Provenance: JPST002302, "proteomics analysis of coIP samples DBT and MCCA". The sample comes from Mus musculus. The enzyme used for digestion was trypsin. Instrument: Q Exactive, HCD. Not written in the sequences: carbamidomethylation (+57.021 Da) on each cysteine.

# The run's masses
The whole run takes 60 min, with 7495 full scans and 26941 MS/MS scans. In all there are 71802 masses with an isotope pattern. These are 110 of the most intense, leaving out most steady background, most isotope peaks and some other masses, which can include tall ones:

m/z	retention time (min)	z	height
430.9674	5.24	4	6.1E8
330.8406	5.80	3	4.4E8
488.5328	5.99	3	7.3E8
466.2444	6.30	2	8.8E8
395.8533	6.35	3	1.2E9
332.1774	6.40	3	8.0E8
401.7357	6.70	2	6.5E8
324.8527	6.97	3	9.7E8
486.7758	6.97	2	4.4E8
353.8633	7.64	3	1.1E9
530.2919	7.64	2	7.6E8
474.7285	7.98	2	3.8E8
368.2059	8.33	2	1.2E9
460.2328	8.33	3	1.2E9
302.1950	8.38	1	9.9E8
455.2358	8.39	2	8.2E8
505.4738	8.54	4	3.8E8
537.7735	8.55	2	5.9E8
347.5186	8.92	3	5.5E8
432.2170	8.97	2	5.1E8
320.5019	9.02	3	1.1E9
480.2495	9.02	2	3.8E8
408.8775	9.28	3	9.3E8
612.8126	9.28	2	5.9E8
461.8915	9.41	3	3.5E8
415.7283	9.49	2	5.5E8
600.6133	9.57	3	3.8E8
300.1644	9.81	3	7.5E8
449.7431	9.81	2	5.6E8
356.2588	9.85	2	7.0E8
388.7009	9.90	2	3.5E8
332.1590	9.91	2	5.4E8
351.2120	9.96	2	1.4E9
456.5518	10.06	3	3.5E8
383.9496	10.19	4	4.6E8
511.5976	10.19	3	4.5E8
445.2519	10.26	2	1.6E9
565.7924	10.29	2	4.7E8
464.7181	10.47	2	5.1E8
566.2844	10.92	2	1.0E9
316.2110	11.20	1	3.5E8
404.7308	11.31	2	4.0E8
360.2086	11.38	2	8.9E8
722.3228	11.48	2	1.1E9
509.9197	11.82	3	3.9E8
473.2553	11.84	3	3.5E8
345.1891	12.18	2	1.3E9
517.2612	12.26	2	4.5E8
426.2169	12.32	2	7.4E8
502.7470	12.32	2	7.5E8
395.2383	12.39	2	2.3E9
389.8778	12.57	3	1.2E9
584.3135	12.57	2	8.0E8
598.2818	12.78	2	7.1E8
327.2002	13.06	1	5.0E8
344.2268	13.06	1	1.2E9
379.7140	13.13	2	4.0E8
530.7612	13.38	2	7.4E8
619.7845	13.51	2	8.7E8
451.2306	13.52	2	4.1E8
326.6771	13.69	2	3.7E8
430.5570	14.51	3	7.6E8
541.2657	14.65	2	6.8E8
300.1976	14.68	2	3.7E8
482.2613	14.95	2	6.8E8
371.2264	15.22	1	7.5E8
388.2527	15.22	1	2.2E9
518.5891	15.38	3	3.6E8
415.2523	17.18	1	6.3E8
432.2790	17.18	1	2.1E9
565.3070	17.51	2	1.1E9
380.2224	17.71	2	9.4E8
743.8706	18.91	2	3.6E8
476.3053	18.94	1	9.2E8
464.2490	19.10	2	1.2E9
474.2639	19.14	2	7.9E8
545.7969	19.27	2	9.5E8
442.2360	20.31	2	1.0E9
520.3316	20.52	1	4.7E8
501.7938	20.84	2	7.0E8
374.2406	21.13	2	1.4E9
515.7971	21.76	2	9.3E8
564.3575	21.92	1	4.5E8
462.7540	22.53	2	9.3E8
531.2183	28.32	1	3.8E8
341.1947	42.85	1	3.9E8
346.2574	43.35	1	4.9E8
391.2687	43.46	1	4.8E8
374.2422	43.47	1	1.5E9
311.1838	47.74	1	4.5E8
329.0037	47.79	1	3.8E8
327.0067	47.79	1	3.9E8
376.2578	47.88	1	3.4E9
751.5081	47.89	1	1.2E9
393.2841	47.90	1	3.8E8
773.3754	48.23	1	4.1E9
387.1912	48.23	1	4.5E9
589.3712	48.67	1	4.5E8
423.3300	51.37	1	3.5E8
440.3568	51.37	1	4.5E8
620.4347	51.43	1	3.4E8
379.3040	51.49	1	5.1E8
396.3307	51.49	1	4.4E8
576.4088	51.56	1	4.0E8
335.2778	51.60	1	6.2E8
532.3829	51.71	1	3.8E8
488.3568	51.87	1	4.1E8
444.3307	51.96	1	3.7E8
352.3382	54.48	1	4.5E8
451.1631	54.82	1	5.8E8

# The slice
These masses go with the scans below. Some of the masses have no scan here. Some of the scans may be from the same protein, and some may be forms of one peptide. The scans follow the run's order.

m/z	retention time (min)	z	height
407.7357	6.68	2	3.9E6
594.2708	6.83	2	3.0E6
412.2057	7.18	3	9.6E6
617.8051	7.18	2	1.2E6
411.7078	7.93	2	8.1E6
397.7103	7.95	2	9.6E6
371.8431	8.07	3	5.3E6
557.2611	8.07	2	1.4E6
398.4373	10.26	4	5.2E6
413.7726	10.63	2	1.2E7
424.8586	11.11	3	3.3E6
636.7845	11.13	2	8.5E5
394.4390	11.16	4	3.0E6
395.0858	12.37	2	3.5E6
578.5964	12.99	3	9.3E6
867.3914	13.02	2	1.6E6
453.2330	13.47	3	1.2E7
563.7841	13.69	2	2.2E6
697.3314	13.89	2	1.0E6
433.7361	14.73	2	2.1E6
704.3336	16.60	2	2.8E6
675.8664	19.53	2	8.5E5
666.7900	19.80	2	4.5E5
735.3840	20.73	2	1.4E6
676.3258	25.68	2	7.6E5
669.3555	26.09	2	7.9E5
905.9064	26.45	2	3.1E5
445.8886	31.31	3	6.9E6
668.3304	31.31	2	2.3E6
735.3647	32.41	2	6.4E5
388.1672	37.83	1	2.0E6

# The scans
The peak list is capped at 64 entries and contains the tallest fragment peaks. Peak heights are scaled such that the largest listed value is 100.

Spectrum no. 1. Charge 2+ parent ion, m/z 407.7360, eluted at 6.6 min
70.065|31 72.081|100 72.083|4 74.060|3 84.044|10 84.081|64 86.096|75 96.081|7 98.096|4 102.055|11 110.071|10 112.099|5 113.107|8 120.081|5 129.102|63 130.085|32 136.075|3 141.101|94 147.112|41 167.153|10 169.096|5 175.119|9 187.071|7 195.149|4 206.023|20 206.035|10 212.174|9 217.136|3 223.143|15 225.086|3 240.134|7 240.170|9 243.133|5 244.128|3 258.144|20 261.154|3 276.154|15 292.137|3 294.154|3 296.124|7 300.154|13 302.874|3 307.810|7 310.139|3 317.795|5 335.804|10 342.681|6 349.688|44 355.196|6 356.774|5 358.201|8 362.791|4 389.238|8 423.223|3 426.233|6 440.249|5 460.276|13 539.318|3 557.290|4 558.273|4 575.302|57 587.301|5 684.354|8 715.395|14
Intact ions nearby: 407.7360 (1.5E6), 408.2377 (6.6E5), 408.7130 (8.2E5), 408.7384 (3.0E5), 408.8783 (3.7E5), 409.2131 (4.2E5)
Leading candidate: (+26)-AKEALEK (90%)
From: Lupus La protein homolog (Ssb, P32067)
Peak labels: 70.07 [a1+] | 84.04 [imm E-H2O] | 84.08 [imm K-NH3] | 86.10 [imm L/I] | 102.06 [imm E] | 129.10 [y1-H2O+] | 130.09 [y1-NH3+] | 147.11 [y1+] | 258.14 [y2-H2O+] | 261.15 [b5-H2O++] | 276.15 [y2+] | 355.20 [b3+] | 389.24 [y3+] | 426.23 [b4+] | 460.28 [y4+] | 539.32 [b5+]

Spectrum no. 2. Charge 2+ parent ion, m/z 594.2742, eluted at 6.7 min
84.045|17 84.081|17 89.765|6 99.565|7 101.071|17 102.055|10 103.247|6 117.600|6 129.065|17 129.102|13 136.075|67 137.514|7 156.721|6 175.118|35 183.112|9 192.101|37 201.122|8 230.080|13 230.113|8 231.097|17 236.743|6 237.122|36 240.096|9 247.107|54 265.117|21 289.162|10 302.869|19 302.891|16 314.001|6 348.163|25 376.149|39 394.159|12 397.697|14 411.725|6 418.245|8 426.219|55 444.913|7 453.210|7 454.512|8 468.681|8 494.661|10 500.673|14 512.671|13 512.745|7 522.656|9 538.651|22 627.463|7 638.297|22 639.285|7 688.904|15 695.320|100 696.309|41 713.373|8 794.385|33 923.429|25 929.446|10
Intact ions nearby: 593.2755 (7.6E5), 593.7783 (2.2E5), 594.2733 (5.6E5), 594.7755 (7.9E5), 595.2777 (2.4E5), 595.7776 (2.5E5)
Leading candidate: YTQ(deam)VGPDHNR (99%)
From: ATP-dependent RNA helicase A (Dhx9, O70133)
Peak labels: 136.08 [imm Y] | 175.12 [y1+] | 231.10 [internal TQ(deam)] | 237.12 [a2+] | 247.11 [b2-H2O+] | 265.12 [b2+] | 289.16 [y2+] | 348.16 [y6++] | 376.15 [b3-H2O+] | 394.16 [b3+] | 397.70 [y7++] | 426.22 [y3+] | 453.21 [y8-H2O++] | 512.75 [y9++] | 638.30 [y5+] | 695.32 [y6+] | 794.39 [y7+] | 923.43 [y8+]

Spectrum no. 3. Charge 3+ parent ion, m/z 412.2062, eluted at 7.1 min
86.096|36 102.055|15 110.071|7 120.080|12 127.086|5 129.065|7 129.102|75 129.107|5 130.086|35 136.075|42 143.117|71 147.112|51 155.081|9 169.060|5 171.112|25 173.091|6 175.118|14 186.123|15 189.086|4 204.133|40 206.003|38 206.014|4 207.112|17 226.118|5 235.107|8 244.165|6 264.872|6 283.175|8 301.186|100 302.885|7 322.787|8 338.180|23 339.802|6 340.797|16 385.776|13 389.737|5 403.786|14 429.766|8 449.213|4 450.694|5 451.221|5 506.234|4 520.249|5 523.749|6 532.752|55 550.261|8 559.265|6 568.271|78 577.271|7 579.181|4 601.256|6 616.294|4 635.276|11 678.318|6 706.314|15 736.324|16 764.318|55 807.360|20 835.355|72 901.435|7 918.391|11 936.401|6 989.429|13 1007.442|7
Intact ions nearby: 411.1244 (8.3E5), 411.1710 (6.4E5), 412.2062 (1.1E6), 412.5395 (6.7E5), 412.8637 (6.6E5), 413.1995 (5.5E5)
Leading candidate: VAYERGEEPGK (99%)
From: ATP-dependent RNA helicase A (Dhx9, O70133)
Peak labels: 102.06 [imm E] | 127.09 [internal PG-CO] | 129.10 [y1-H2O+] | 130.09 [y1-NH3+] | 136.08 [imm Y] | 143.12 [a2+] | 147.11 [y1+] | 155.08 [internal PG] | 171.11 [b2+] | 186.12 [y2-H2O+] | 204.13 [y2+] | 207.11 [internal AY-CO] | 235.11 [internal AY] | 283.18 [y3-H2O+] | 301.19 [y3+] | 449.21 [internal YER] | 451.22 [y8++] | 506.23 [internal YERG] | 520.25 [internal AYER] | 523.75 [y9-H2O++] | 532.75 [y9++] | 559.27 [y5+] | 568.27 [y10++] | 616.29 [y6+] | 901.44 [y8+]

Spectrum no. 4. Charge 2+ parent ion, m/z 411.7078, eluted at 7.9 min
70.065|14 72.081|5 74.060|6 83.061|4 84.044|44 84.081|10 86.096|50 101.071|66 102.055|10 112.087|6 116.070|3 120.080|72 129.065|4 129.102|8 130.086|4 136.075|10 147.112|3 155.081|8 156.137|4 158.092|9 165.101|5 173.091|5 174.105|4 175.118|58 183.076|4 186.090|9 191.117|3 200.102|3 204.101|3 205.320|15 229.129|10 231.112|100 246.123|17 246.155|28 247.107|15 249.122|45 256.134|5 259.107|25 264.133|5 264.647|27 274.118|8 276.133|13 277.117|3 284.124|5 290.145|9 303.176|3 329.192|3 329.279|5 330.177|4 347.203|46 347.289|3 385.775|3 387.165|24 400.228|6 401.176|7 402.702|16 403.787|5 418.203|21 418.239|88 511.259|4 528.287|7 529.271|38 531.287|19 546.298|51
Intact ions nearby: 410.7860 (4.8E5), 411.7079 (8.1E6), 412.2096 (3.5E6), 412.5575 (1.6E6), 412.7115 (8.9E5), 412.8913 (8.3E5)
Leading candidate: EFQATAR (99%)
From: Medium-chain specific acyl-CoA dehydrogenase, mitochondrial (Acadm, P45952)
Peak labels: 74.06 [imm T] | 84.04 [imm E-H2O] | 101.07 [imm Q] | 102.06 [a1+] | 112.09 [imm R-NH3] | 120.08 [imm F] | 155.08 [internal AT-H2O] | 158.09 [y1-NH3+] | 173.09 [internal AT] | 175.12 [y1+] | 200.10 [internal QA] | 229.13 [y2-NH3+] | 246.16 [y2+] | 249.12 [a2+] | 259.11 [b2-H2O+] | 264.65 [y5-H2O++] | 276.13 [internal FQ] | 277.12 [b2+] | 329.19 [y3-H2O+] | 330.18 [y3-NH3+] | 347.20 [y3+] | 387.17 [b3-H2O+] | 400.23 [y4-H2O+] | 402.70 [p-H2O++] | 418.24 [y4+] | 528.29 [y5-H2O+] | 529.27 [y5-NH3+] | 546.30 [y5+]

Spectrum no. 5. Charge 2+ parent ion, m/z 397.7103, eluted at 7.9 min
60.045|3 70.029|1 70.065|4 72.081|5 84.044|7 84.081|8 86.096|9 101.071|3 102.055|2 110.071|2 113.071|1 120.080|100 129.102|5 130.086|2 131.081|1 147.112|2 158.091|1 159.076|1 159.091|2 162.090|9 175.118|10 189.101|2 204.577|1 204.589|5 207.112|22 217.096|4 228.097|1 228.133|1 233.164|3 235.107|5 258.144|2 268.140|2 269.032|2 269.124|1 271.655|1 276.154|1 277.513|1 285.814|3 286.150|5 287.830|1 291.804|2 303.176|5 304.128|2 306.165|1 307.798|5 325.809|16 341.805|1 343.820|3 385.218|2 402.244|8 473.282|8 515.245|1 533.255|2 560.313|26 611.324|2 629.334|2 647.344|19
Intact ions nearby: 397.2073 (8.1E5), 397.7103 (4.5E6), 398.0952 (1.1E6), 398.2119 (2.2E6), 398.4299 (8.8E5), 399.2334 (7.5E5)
Leading candidate: FSSAVQR (99%)
From: von Willebrand factor A domain-containing protein 8 (Vwa8, Q8CC88)
Peak labels: 60.05 [imm S] | 72.08 [imm V] | 84.04 [imm Q-NH3] | 101.07 [imm Q] | 120.08 [imm F] | 131.08 [internal SA-CO] | 158.09 [y1-NH3+] | 159.08 [internal SA] | 175.12 [y1+] | 207.11 [a2+] | 217.10 [b2-H2O+] | 228.13 [internal VQ] | 235.11 [b2+] | 258.14 [internal SAV] | 271.66 [y5-H2O++] | 286.15 [y2-NH3+] | 303.18 [y2+] | 304.13 [b3-H2O+] | 385.22 [y3-NH3+] | 402.24 [y3+] | 473.28 [y4+] | 560.31 [y5+] | 629.33 [y6-H2O+] | 647.34 [y6+]

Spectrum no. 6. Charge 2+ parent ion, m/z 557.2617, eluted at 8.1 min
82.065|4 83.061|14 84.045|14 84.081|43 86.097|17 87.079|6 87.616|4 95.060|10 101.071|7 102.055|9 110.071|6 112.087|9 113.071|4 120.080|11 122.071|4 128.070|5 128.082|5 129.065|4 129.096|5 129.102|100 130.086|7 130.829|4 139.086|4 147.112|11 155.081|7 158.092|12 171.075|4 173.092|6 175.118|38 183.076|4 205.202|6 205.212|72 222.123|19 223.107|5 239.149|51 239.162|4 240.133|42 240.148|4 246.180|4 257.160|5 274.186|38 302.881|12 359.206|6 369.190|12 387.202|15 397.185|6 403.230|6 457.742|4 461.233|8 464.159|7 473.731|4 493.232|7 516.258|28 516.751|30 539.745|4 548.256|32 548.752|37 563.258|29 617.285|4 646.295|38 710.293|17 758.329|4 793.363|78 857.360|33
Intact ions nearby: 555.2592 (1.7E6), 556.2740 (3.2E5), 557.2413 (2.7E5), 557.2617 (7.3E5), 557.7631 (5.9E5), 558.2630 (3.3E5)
Leading candidate: QKFM(ox)CEVR (99%)
From: ATP-dependent RNA helicase A (Dhx9, O70133)
Peak labels: 84.05 [imm E-H2O] | 84.08 [imm K-NH3] | 101.07 [a1+] | 102.06 [imm E] | 112.09 [imm R-NH3] | 120.08 [imm F] | 158.09 [y1-NH3+] | 175.12 [y1+] | 239.15 [b2-H2O+] | 240.13 [b2-NH3+] | 257.16 [b2+] | 274.19 [y2+] | 387.20 [b3-NH3+] | 403.23 [y3+] | 461.23 [y7-CH4SO++] | 493.23 [y7++] | 548.26 [p-H2O++] | 548.75 [p-NH3++] | 563.26 [y4+] | 646.30 [y5-CH4SO+] | 710.29 [y5+] | 793.36 [y6-CH4SO+] | 857.36 [y6+]

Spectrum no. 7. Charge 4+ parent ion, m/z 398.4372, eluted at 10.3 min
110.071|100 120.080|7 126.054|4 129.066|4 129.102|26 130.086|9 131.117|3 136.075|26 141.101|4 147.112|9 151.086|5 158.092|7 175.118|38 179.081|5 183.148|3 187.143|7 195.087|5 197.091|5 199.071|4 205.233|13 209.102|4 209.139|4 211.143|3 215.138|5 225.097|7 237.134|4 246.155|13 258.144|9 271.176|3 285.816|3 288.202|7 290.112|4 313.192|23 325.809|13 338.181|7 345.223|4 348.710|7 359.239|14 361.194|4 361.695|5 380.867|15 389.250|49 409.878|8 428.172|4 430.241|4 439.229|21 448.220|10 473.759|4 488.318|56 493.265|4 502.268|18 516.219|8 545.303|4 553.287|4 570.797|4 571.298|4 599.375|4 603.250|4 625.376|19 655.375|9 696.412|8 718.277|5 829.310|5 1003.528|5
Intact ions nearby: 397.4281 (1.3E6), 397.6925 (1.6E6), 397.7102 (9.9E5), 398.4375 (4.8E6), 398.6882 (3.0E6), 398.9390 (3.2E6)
Leading candidate: M(ox)TDSHGSYAHVTIR (99%)
From: von Willebrand factor A domain-containing protein 8 (Vwa8, Q8CC88)
Peak labels: 110.07 [imm H] | 136.08 [imm Y] | 158.09 [y1-NH3+] | 175.12 [y1+] | 187.14 [internal TI-CO] | 195.09 [internal HG] | 209.10 [internal AH] | 209.14 [internal HV-CO] | 215.14 [internal TI] | 225.10 [internal SH] | 237.13 [internal HV] | 271.18 [y2-NH3+] | 288.20 [y2+] | 313.19 [y5++] | 338.18 [internal HVT] | 348.71 [y6++] | 380.87 [y10+++] | 389.25 [y3+] | 409.88 [y11+++] | 430.24 [y7++] | 448.22 [y12+++] | 473.76 [y8++] | 488.32 [y4+] | 493.27 [y9-H2O++] | 502.27 [y9++] | 570.80 [y10++] | 571.30 [y10++ M+1] | 625.38 [y5+] | 696.41 [y6+] | 1003.53 [y9+]

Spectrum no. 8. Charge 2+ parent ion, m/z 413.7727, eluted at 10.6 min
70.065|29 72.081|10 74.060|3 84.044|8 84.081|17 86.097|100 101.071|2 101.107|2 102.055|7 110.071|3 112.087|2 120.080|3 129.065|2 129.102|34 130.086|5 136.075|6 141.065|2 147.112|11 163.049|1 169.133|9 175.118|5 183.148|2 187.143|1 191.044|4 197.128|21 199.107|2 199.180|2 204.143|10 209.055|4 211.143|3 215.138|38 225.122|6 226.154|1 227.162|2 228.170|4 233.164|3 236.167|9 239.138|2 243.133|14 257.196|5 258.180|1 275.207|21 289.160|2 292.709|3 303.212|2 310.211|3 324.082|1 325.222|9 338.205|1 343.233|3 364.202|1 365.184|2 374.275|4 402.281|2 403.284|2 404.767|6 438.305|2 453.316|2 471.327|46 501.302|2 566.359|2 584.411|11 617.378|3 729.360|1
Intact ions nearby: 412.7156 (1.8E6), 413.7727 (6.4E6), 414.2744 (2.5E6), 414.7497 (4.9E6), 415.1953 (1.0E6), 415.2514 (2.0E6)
Leading candidate: ELLPVKK (99%)
From: ATP-dependent RNA helicase A (Dhx9, O70133)
Peak labels: 70.07 [imm P] | 72.08 [imm V] | 84.04 [imm E-H2O] | 84.08 [imm K-NH3] | 86.10 [imm L/I] | 101.11 [imm K] | 102.06 [a1+] | 129.10 [y1-H2O+] | 130.09 [y1-NH3+] | 147.11 [y1+] | 169.13 [internal PV-CO] | 183.15 [internal LP-CO] | 197.13 [internal PV] | 211.14 [internal LP] | 215.14 [a2+] | 225.12 [b2-H2O+] | 228.17 [internal VK] | 236.17 [y4++] | 243.13 [b2+] | 257.20 [y2-H2O+] | 258.18 [y2-NH3+] | 275.21 [y2+] | 292.71 [y5++] | 310.21 [internal LPV] | 325.22 [internal PVK] | 338.21 [b3-H2O+] | 374.28 [y3+] | 404.77 [p-H2O++] | 438.31 [internal LPVK] | 453.32 [y4-H2O+] | 471.33 [y4+] | 584.41 [y5+]

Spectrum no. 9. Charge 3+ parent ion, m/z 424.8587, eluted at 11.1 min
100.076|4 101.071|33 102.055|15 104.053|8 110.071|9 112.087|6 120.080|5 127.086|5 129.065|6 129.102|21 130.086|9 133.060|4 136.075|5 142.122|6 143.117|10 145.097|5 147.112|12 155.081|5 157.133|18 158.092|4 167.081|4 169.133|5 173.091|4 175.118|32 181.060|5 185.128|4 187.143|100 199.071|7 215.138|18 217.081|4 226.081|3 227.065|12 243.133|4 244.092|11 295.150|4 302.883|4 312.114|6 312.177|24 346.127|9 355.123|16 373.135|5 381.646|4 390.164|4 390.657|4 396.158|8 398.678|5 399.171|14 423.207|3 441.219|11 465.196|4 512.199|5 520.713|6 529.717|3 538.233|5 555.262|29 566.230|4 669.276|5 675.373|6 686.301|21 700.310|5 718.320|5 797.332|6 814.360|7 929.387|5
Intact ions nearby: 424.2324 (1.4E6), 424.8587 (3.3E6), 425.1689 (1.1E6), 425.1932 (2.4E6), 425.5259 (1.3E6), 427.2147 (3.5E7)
Leading candidate: TLEDQMNEHR (99%)
From: Myosin-7 (Myh7, Q91Z83)
Peak labels: 101.07 [imm Q] | 102.06 [imm E] | 104.05 [imm M] | 110.07 [imm H] | 112.09 [imm R-NH3] | 158.09 [y1-NH3+] | 175.12 [y1+] | 187.14 [a2+] | 215.14 [b2+] | 243.13 [internal LE] | 244.09 [internal DQ] | 295.15 [y2-NH3+] | 312.18 [y2+] | 355.12 [internal EDQ-H2O] | 373.14 [internal EDQ] | 398.68 [y6-H2O++] | 399.17 [y6-NH3++] | 423.21 [y3-H2O+] | 441.22 [y3+] | 465.20 [y7++] | 520.71 [y8-H2O++] | 529.72 [y8++] | 538.23 [y4-NH3+] | 555.26 [y4+] | 669.28 [y5-NH3+] | 686.30 [y5+] | 797.33 [y6-NH3+] | 814.36 [y6+] | 929.39 [y7+]

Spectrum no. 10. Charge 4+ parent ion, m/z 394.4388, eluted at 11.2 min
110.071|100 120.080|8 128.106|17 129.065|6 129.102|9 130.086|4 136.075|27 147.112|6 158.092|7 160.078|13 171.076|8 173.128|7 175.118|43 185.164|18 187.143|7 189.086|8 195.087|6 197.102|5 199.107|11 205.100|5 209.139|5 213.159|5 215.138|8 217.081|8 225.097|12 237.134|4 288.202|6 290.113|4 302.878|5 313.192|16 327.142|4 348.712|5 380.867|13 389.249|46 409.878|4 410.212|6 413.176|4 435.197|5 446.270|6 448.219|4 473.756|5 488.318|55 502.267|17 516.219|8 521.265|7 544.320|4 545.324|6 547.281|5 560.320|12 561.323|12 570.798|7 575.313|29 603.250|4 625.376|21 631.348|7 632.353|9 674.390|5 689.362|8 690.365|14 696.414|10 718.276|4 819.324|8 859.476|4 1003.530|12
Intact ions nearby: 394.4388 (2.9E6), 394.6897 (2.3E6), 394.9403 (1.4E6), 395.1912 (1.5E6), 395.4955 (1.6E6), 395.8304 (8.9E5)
Against scan 7, the neutral mass is about 15.99 Da lighter. The peaks in common include scan 7's y6++, y8++, y9+, y9++, y10++, y10+++, y11+++ and y12+++.
Leading candidate: MTDSHGSYAHVTIR (99%)
From: von Willebrand factor A domain-containing protein 8 (Vwa8, Q8CC88)
Peak labels: 110.07 [imm H] | 136.08 [imm Y] | 158.09 [y1-NH3+] | 175.12 [y1+] | 187.14 [internal TI-CO] | 189.09 [internal TD-CO] | 195.09 [internal HG] | 197.10 [internal SH-CO] | 205.10 [a2+] | 209.14 [internal HV-CO] | 215.14 [internal TI] | 217.08 [internal TD] | 225.10 [internal SH] | 237.13 [internal HV] | 288.20 [y2+] | 313.19 [y5++] | 348.71 [y6++] | 380.87 [y10+++] | 389.25 [y3+] | 409.88 [y11+++] | 410.21 [y11+++ M+1] | 448.22 [y12+++] | 473.76 [y8++] | 488.32 [y4+] | 502.27 [y9++] | 570.80 [y10++] | 625.38 [y5+] | 696.41 [y6+] | 859.48 [y7+] | 1003.53 [y9+]

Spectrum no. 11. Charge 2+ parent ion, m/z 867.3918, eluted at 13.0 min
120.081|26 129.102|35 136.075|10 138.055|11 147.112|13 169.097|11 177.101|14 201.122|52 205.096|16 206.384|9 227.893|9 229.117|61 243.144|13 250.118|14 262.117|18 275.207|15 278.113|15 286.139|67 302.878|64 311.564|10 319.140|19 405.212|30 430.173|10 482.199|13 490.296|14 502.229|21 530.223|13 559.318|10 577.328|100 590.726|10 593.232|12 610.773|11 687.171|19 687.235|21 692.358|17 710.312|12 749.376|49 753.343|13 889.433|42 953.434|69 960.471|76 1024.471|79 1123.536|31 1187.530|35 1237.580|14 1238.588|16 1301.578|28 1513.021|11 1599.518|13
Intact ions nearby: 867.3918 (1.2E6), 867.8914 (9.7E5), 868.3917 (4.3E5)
Leading candidate: VEGFNYAGM(ox)GN(deam)STNKK (99%)
From: ATP-dependent RNA helicase A (Dhx9, O70133)
Peak labels: 120.08 [imm F] | 129.10 [y1-H2O+] | 136.08 [imm Y] | 147.11 [y1+] | 177.10 [internal GF-CO] | 201.12 [a2+] | 205.10 [internal GF] | 229.12 [b2+] | 243.14 [internal NK] | 250.12 [internal NY-CO] | 262.12 [internal FN] | 275.21 [y2+] | 278.11 [internal NY] | 286.14 [b3+] | 319.14 [internal GFN] | 482.20 [internal GFNY] | 490.30 [y4+] | 530.22 [b5-NH3+] | 559.32 [y5-H2O+] | 577.33 [y5+] | 692.36 [y6+] | 710.31 [b6+] | 749.38 [y7+] | 753.34 [y14++] | 889.43 [y9-CH4SO+] | 953.43 [y9+] | 960.47 [y10-CH4SO+] | 1024.47 [y10+] | 1123.54 [y11-CH4SO+] | 1187.53 [y11+] | 1237.58 [y12-CH4SO+] | 1238.59 [y12-CH4SO+ M+1] | 1301.58 [y12+]

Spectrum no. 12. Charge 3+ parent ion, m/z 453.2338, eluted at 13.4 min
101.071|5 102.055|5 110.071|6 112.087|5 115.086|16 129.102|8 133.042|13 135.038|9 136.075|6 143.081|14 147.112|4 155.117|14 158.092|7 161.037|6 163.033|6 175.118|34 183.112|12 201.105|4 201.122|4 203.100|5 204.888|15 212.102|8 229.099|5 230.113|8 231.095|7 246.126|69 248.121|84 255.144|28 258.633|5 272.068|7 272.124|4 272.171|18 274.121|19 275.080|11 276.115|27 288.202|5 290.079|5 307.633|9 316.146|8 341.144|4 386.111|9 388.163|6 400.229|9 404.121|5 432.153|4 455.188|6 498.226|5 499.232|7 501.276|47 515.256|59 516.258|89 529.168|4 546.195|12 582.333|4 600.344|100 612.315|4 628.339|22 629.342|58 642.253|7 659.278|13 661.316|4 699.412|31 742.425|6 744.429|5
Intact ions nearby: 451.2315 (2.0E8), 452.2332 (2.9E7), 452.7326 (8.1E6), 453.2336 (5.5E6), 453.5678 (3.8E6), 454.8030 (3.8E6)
Leading candidate: AAECNIVVTQPR (99%)
From: ATP-dependent RNA helicase A (Dhx9, O70133)
Peak labels: 101.07 [imm Q] | 102.06 [imm E] | 112.09 [imm R-NH3] | 115.09 [a2+] | 133.04 [imm C(cam)] | 143.08 [b2+] | 158.09 [y1-NH3+] | 175.12 [y1+] | 255.14 [y2-NH3+] | 272.12 [b3+] | 272.17 [y2+] | 386.11 [internal ECN-H2O] | 388.16 [internal CNI] | 400.23 [y3+] | 404.12 [internal ECN] | 432.15 [b4+] | 501.28 [y4+] | 529.17 [b5-NH3+] | 546.20 [b5+] | 582.33 [y5-H2O+] | 600.34 [y5+] | 642.25 [b6-NH3+] | 659.28 [b6+] | 699.41 [y6+]

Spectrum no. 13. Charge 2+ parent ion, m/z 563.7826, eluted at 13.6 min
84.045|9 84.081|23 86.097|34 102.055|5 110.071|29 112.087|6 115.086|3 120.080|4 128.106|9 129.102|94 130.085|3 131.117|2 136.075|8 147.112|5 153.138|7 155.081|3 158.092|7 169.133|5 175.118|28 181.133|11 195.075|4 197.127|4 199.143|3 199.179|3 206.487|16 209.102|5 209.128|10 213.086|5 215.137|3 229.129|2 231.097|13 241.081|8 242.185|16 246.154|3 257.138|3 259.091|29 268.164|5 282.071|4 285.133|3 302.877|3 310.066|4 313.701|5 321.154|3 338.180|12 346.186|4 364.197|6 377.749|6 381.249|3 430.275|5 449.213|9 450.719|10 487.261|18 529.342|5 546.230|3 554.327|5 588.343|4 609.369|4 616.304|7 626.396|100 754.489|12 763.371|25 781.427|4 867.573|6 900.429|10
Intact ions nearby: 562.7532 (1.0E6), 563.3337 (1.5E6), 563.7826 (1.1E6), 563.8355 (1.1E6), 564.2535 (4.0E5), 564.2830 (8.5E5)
Leading candidate: (ac)-LAHFEPSQR (65%); alternatively something unlisted (35%)
From: ATP-dependent RNA helicase A (Dhx9, O70133), if the peptide is right
Peak labels: 84.05 [imm E-H2O] | 86.10 [imm L/I] | 102.06 [imm E] | 110.07 [imm H] | 112.09 [imm R-NH3] | 120.08 [imm F] | 128.11 [a1+] | 158.09 [y1-NH3+] | 175.12 [y1+] | 199.14 [a2+] | 209.13 [b2-H2O+] | 346.19 [b3-H2O+] | 364.20 [b3+] | 450.72 [y7++] | 487.26 [y4+] | 616.30 [y5+] | 763.37 [y6+] | 900.43 [y7+]

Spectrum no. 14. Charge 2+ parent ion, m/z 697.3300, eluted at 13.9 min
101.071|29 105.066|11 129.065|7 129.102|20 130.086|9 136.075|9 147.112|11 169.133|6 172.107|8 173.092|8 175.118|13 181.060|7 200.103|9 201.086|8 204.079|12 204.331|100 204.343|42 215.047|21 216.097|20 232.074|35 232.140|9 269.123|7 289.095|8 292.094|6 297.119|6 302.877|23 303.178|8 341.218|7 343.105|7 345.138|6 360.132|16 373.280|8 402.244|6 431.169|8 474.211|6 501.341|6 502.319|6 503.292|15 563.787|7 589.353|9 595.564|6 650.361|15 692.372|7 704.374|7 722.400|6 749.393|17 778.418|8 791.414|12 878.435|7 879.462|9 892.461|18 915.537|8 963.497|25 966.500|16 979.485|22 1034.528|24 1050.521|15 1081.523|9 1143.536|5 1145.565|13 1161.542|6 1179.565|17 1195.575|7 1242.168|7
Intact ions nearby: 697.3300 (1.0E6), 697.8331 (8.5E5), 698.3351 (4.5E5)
Leading candidate: ACQAATSDSELLK (99%)
From: Talin-2 (Tln2, Q71LX4)
Peak labels: 101.07 [imm Q] | 129.10 [y1-H2O+] | 130.09 [y1-NH3+] | 147.11 [y1+] | 204.08 [a2+] | 232.07 [b2+] | 343.11 [b3-NH3+] | 360.13 [b3+] | 373.28 [y3+] | 431.17 [b4+] | 502.32 [y4+] | 589.35 [y5+] | 704.37 [y6+] | 791.41 [y7+] | 892.46 [y8+] | 963.50 [y9+] | 1034.53 [y10+] | 1145.57 [y11-NH3+]
Another precursor seems to contribute: GAANDSTQFTVAGR/2 at m/z 697.83, with 129.07 [b2+] | 175.12 [y1+] | 200.10 [b3+] | 232.14 [y2+] | 303.18 [y3+] | 402.24 [y4+] | 503.29 [y5+] | 650.36 [y6+] | 778.42 [y7+] | 879.46 [y8+] | 966.50 [y9+] | 1081.52 [y10+]

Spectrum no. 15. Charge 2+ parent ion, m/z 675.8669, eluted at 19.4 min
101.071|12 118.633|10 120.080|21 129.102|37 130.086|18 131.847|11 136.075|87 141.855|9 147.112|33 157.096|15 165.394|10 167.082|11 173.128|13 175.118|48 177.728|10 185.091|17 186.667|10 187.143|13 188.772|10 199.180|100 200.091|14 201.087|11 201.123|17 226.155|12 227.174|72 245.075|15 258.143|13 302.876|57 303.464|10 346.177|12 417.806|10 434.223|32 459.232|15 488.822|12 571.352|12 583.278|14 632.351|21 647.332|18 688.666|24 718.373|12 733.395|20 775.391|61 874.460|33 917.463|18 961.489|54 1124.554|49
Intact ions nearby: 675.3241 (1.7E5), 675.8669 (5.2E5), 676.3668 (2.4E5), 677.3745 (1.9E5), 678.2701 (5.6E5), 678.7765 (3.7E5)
Leading candidate: LLYSVGANVSAEK (99%)
From: von Willebrand factor A domain-containing protein 8 (Vwa8, Q8CC88)
Peak labels: 129.10 [y1-H2O+] | 130.09 [y1-NH3+] | 136.08 [imm Y] | 147.11 [y1+] | 157.10 [internal VG] | 199.18 [a2+] | 201.09 [internal AE] | 227.17 [b2+] | 258.14 [y2-H2O+] | 434.22 [y4+] | 647.33 [y6+] | 718.37 [y7+] | 775.39 [y8+] | 874.46 [y9+] | 961.49 [y10+] | 1124.55 [y11+]

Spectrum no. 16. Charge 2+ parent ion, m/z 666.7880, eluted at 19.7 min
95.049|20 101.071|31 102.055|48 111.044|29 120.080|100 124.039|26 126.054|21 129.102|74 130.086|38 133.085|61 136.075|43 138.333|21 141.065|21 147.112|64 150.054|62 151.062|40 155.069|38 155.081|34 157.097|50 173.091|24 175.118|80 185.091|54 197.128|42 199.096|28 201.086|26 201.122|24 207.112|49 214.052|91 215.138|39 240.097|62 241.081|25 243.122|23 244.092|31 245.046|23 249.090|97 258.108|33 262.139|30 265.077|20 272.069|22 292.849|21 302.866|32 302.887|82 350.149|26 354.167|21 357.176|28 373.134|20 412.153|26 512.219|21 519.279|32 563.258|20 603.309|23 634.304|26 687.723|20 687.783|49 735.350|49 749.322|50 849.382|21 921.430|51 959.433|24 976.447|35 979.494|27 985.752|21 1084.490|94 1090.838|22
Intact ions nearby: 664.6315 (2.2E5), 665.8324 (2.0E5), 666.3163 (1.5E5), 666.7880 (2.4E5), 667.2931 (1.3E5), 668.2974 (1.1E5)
Leading candidate: TM(ox)YWTDSGLDK (99%)
From: Nidogen-2 (Nid2, O88322)
Peak labels: 129.10 [y1-H2O+] | 130.09 [y1-NH3+] | 136.08 [imm Y] | 147.11 [y1+] | 185.09 [b2-CH4SO+] | 249.09 [b2+] | 262.14 [y2+] | 412.15 [b3+] | 519.28 [y5+] | 634.30 [y6+] | 735.35 [y7+] | 921.43 [y8+] | 1084.49 [y9+]

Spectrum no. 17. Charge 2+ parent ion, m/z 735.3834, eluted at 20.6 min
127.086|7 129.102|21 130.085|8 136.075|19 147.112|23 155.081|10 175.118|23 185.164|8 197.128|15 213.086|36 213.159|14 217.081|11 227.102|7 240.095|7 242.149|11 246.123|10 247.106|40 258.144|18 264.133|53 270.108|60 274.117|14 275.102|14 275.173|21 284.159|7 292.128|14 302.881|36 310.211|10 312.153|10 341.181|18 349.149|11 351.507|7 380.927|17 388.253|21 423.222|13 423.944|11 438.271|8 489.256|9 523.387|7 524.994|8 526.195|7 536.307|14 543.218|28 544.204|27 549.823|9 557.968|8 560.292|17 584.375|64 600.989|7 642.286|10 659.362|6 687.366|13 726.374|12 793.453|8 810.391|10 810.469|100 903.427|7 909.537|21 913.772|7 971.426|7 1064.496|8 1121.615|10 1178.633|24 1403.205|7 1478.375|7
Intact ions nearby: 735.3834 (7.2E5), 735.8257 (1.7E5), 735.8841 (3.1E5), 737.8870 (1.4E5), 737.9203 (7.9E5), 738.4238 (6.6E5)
Leading candidate: QYGPDVPEPVLQK (99%)
From: von Willebrand factor A domain-containing protein 8 (Vwa8, Q8CC88)
Peak labels: 127.09 [internal GP-CO] | 129.10 [y1-H2O+] | 130.09 [y1-NH3+] | 136.08 [imm Y] | 147.11 [y1+] | 155.08 [internal GP] | 185.16 [internal VL-CO] | 197.13 [internal VP] | 213.09 [internal PD] | 213.16 [internal VL] | 227.10 [internal PE] | 242.15 [internal LQ] | 258.14 [y2-NH3+] | 264.13 [a2+] | 270.11 [internal GPD] | 274.12 [b2-H2O+] | 275.10 [b2-NH3+] | 275.17 [y2+] | 292.13 [b2+] | 310.21 [internal PVL] | 312.15 [internal PDV] | 349.15 [b3+] | 388.25 [y3+] | 423.22 [internal VPEP] | 438.27 [internal PVLQ] | 536.31 [internal PEPVL] | 543.22 [b5-H2O+] | 544.20 [b5-NH3+] | 584.38 [y5+] | 642.29 [b6-H2O+] | 726.37 [p-H2O++] | 810.47 [y7+] | 909.54 [y8+] | 1064.50 [b10-H2O+] | 1121.62 [y10+] | 1178.63 [y11+]

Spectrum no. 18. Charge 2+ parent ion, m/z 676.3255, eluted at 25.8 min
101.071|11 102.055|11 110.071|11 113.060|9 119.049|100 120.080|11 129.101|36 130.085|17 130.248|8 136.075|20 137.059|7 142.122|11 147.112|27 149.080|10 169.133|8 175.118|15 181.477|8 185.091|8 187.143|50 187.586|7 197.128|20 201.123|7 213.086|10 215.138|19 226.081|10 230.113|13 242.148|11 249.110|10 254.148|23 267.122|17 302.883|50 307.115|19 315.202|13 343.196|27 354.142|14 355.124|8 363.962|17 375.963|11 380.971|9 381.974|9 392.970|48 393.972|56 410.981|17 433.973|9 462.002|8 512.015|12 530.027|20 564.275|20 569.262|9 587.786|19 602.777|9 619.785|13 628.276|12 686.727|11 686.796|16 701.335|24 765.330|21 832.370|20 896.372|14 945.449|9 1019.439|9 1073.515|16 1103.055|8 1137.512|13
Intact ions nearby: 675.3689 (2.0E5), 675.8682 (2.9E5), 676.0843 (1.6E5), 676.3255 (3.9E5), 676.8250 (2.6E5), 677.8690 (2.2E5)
Leading candidate: LTGAIMHYGNM(ox)K (80%); alternatively LTGAIMHFGNM(diox)K (10%)
Another sequence also explains some of the peaks.
From: Myosin-6 (Myh6, Q02566), if the peptide is right
Peak labels (top candidate): 110.07 [imm H] | 129.10 [y1-H2O+] | 130.09 [y1-NH3+] | 136.08 [imm Y] | 147.11 [y1+] | 187.14 [a2+] | 197.13 [b2-H2O+] | 215.14 [b2+] | 230.11 [internal TGA] | 242.15 [internal GAI] | 254.15 [b3-H2O+] | 315.20 [a4+] | 343.20 [b4+] | 564.28 [y5-CH4SO+] | 569.26 [y10++] | 587.79 [y11-CH4SO++] | 619.79 [y11++] | 628.28 [y5+] | 701.34 [y6-CH4SO+] | 765.33 [y6+] | 832.37 [y7-CH4SO+] | 896.37 [y7+] | 1073.52 [y10-CH4SO+] | 1137.51 [y10+]

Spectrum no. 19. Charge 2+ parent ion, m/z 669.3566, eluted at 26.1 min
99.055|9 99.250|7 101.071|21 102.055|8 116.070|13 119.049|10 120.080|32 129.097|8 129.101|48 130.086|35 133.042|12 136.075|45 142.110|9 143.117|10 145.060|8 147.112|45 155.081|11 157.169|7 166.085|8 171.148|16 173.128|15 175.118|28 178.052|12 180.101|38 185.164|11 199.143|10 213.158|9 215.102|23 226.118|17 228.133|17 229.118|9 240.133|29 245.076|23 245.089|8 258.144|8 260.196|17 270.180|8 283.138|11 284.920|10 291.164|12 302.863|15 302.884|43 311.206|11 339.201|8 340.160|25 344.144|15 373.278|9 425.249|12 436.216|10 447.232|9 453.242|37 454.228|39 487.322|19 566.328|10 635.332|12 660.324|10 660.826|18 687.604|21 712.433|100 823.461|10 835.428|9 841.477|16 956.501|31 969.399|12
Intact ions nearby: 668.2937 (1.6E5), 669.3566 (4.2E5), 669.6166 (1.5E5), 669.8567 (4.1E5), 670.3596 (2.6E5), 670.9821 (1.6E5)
Leading candidate: no confident match

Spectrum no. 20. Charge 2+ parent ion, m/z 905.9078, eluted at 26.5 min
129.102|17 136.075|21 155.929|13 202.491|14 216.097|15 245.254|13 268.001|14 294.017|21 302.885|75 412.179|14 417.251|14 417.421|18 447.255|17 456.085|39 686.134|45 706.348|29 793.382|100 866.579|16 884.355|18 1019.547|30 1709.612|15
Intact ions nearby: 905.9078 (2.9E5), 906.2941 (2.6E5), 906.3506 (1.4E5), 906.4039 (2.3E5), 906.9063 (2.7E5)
Leading candidate: unassigned

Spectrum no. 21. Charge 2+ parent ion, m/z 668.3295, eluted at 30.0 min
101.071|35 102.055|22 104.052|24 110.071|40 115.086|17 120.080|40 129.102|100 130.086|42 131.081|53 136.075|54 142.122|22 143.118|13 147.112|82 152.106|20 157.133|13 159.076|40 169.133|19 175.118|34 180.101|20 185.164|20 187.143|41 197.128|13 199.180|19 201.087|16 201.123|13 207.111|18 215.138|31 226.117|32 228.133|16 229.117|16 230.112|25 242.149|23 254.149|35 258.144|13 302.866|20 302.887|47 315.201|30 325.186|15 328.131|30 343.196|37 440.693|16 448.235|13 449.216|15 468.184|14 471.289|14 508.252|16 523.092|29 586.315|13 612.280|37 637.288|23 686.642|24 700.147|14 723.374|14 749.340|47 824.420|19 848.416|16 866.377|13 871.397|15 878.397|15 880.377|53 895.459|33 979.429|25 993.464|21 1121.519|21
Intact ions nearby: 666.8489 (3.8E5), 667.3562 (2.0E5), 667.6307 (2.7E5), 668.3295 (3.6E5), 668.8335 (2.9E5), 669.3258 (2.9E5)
Leading candidate: LTGAIMHYGNMK (85%); alternatively something unlisted (15%)
From: Myosin-6 (Myh6, Q02566)
Peak labels: 104.05 [imm M] | 110.07 [imm H] | 129.10 [y1-H2O+] | 130.09 [y1-NH3+] | 136.08 [imm Y] | 147.11 [y1+] | 187.14 [a2+] | 197.13 [b2-H2O+] | 215.14 [b2+] | 230.11 [internal TGA] | 242.15 [internal GAI] | 254.15 [b3-H2O+] | 315.20 [a4+] | 325.19 [b4-H2O+] | 343.20 [b4+] | 440.69 [y7++] | 449.22 [y4+] | 612.28 [y5+] | 749.34 [y6+] | 880.38 [y7+] | 993.46 [y8+] | 1121.52 [y10+]

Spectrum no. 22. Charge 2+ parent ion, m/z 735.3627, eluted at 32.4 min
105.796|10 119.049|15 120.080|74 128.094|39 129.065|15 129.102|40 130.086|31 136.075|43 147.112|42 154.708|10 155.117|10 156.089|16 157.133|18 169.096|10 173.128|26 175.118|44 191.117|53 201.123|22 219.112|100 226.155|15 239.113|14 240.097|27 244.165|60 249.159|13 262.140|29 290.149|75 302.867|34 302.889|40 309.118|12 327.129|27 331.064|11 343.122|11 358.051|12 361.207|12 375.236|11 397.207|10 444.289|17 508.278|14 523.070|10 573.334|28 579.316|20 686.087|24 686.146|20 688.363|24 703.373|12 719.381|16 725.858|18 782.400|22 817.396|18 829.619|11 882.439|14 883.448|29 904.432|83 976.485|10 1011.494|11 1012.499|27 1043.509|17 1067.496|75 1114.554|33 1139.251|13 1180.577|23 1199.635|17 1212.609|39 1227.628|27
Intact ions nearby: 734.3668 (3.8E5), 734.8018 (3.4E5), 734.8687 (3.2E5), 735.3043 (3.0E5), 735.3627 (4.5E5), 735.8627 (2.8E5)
Leading candidate: AFALYSEDEGVLR (99%)
From: Nidogen-2 (Nid2, O88322)
Peak labels: 120.08 [imm F] | 136.08 [imm Y] | 175.12 [y1+] | 191.12 [a2+] | 219.11 [b2+] | 290.15 [b3+] | 444.29 [y4+] | 573.33 [y5+] | 688.36 [y6+] | 817.40 [y7+] | 904.43 [y8+] | 1067.50 [y9+] | 1180.58 [y10+]

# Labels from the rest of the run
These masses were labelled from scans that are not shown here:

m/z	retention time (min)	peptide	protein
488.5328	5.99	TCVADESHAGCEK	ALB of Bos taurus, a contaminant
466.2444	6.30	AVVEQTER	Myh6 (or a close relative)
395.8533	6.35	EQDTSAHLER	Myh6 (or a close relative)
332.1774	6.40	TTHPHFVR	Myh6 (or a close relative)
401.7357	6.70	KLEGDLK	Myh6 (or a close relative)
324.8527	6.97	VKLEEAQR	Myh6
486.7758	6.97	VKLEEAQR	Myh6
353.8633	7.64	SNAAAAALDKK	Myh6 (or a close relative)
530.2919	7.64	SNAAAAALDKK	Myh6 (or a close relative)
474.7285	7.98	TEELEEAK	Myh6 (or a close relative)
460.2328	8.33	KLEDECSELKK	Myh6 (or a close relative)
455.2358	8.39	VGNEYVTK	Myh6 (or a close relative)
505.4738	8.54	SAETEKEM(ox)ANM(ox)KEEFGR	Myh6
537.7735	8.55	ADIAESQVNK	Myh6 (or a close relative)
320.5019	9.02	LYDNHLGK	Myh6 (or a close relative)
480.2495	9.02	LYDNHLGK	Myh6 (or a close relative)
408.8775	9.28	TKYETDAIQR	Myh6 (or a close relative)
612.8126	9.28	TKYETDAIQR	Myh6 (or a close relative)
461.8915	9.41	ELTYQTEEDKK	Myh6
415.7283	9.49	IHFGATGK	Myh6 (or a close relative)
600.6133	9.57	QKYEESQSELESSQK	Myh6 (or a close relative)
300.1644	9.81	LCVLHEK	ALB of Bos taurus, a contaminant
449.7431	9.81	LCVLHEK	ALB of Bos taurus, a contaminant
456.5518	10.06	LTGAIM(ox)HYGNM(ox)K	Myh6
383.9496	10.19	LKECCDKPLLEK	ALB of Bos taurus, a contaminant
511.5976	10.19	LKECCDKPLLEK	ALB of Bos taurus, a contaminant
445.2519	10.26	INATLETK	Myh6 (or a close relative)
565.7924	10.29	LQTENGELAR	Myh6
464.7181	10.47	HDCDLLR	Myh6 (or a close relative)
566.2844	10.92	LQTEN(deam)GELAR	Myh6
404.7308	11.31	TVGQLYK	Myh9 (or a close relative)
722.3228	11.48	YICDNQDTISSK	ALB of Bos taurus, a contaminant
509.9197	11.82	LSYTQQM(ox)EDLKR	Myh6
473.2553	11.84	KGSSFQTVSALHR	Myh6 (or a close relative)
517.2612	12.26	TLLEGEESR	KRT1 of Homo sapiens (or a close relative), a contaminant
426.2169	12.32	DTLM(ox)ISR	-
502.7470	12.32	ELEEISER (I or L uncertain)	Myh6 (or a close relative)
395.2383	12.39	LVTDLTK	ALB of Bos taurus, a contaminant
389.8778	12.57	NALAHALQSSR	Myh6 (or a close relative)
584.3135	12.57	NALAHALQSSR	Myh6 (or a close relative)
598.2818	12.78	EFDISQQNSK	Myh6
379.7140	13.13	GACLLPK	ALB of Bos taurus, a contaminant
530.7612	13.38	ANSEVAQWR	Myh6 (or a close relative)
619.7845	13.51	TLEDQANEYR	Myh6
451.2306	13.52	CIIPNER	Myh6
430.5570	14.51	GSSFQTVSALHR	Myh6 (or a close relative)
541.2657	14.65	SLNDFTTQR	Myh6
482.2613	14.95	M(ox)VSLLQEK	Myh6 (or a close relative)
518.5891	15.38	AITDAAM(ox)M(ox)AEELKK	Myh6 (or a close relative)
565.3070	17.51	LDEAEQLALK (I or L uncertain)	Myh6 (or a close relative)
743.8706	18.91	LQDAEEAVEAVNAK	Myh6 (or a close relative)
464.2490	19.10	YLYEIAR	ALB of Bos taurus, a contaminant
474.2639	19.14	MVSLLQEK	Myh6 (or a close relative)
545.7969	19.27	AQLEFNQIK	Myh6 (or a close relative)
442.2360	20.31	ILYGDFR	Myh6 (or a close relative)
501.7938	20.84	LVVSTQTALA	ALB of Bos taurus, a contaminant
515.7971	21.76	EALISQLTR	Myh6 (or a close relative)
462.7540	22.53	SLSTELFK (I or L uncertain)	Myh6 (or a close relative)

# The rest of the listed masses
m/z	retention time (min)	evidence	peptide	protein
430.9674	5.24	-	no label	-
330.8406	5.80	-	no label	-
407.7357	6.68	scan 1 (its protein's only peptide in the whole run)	(+26)-AKEALEK	Ssb (rests on one peptide)
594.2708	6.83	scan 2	YTQ(deam)VGPDHNR	Dhx9
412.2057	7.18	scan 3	VAYERGEEPGK	Dhx9
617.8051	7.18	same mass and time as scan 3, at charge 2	VAYERGEEPGK	Dhx9
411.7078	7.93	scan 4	EFQATAR	Acadm
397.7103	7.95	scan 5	FSSAVQR	Vwa8
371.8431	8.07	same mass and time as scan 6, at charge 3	QKFM(ox)CEVR	Dhx9
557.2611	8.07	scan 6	QKFM(ox)CEVR	Dhx9
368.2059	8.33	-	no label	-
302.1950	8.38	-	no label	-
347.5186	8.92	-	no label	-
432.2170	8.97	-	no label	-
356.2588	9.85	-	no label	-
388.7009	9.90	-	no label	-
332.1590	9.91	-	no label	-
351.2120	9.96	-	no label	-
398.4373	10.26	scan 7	M(ox)TDSHGSYAHVTIR	Vwa8
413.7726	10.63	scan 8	ELLPVKK	Dhx9
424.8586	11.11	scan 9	TLEDQMNEHR	Myh7
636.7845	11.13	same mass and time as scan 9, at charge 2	TLEDQMNEHR	Myh7
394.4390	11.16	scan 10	MTDSHGSYAHVTIR	Vwa8
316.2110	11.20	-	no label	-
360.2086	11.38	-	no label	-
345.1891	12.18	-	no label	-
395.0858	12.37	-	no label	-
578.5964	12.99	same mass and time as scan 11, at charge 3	VEGFNYAGM(ox)GN(deam)STNKK	Dhx9
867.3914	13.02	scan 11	VEGFNYAGM(ox)GN(deam)STNKK	Dhx9
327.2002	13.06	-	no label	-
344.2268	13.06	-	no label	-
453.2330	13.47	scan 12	AAECNIVVTQPR	Dhx9
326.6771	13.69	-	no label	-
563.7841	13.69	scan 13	(ac)-LAHFEPSQR (uncertain)	Dhx9, if the peptide is right
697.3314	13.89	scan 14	ACQAATSDSELLK	Tln2
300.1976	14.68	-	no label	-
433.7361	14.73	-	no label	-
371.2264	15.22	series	probably an ethoxylated polymer, in a series 44.026 Da apart in neutral mass	-
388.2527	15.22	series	probably an ethoxylated polymer, in a series 44.026 Da apart in neutral mass	-
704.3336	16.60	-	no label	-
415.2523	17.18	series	probably an ethoxylated polymer, in a series 44.026 Da apart in neutral mass	-
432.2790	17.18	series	probably an ethoxylated polymer, in a series 44.026 Da apart in neutral mass	-
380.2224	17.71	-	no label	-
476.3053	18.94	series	probably an ethoxylated polymer, in a series 44.026 Da apart in neutral mass	-
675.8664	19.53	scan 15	LLYSVGANVSAEK	Vwa8
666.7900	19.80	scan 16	TM(ox)YWTDSGLDK	Nid2
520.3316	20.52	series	probably an ethoxylated polymer, in a series 44.026 Da apart in neutral mass	-
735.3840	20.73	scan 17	QYGPDVPEPVLQK	Vwa8
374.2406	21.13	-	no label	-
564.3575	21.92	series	probably an ethoxylated polymer, in a series 44.026 Da apart in neutral mass	-
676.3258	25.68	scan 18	LTGAIMHYGNM(ox)K (uncertain)	Myh6, if the peptide is right
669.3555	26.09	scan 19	no label	-
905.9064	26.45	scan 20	no label	-
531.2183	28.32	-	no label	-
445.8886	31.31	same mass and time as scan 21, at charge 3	LTGAIMHYGNMK	Myh6
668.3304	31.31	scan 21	LTGAIMHYGNMK	Myh6
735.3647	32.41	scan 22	AFALYSEDEGVLR	Nid2
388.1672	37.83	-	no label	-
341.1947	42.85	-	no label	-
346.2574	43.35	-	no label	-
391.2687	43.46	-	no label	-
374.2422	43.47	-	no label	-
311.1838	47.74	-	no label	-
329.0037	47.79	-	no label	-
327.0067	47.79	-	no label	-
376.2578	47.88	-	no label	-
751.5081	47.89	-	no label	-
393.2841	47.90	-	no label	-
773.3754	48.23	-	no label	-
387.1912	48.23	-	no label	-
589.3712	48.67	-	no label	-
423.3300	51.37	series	probably an ethoxylated polymer, in a series 44.026 Da apart in neutral mass	-
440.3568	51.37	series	probably an ethoxylated polymer, in a series 44.026 Da apart in neutral mass	-
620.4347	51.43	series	probably an ethoxylated polymer, in a series 44.026 Da apart in neutral mass	-
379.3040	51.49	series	probably an ethoxylated polymer, in a series 44.026 Da apart in neutral mass	-
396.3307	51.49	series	probably an ethoxylated polymer, in a series 44.026 Da apart in neutral mass	-
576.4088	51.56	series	probably an ethoxylated polymer, in a series 44.026 Da apart in neutral mass	-
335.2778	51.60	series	probably an ethoxylated polymer, in a series 44.026 Da apart in neutral mass	-
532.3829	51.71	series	probably an ethoxylated polymer, in a series 44.026 Da apart in neutral mass	-
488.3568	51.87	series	probably an ethoxylated polymer, in a series 44.026 Da apart in neutral mass	-
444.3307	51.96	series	probably an ethoxylated polymer, in a series 44.026 Da apart in neutral mass	-
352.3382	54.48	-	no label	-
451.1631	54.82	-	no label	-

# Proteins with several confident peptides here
- Scans 2, 3, 6, 8, 11 and 12: 6 peptides of ATP-dependent RNA helicase A (Dhx9, O70133). These scans cover residues 32-55, 202-211, 388-394, 437-448 and 459-469 of its 1380 residues. Scan 13 may belong here too.
- Scans 5, 7, 10, 15 and 17: 4 peptides of von Willebrand factor A domain-containing protein 8 (Vwa8, Q8CC88). These scans cover residues 276-288, 381-394, 941-953 and 1643-1649 of its 1905 residues.
- Scans 16 and 22: 2 peptides of Nidogen-2 (Nid2, O88322). These scans cover residues 752-764 and 1227-1237 of its 1403 residues.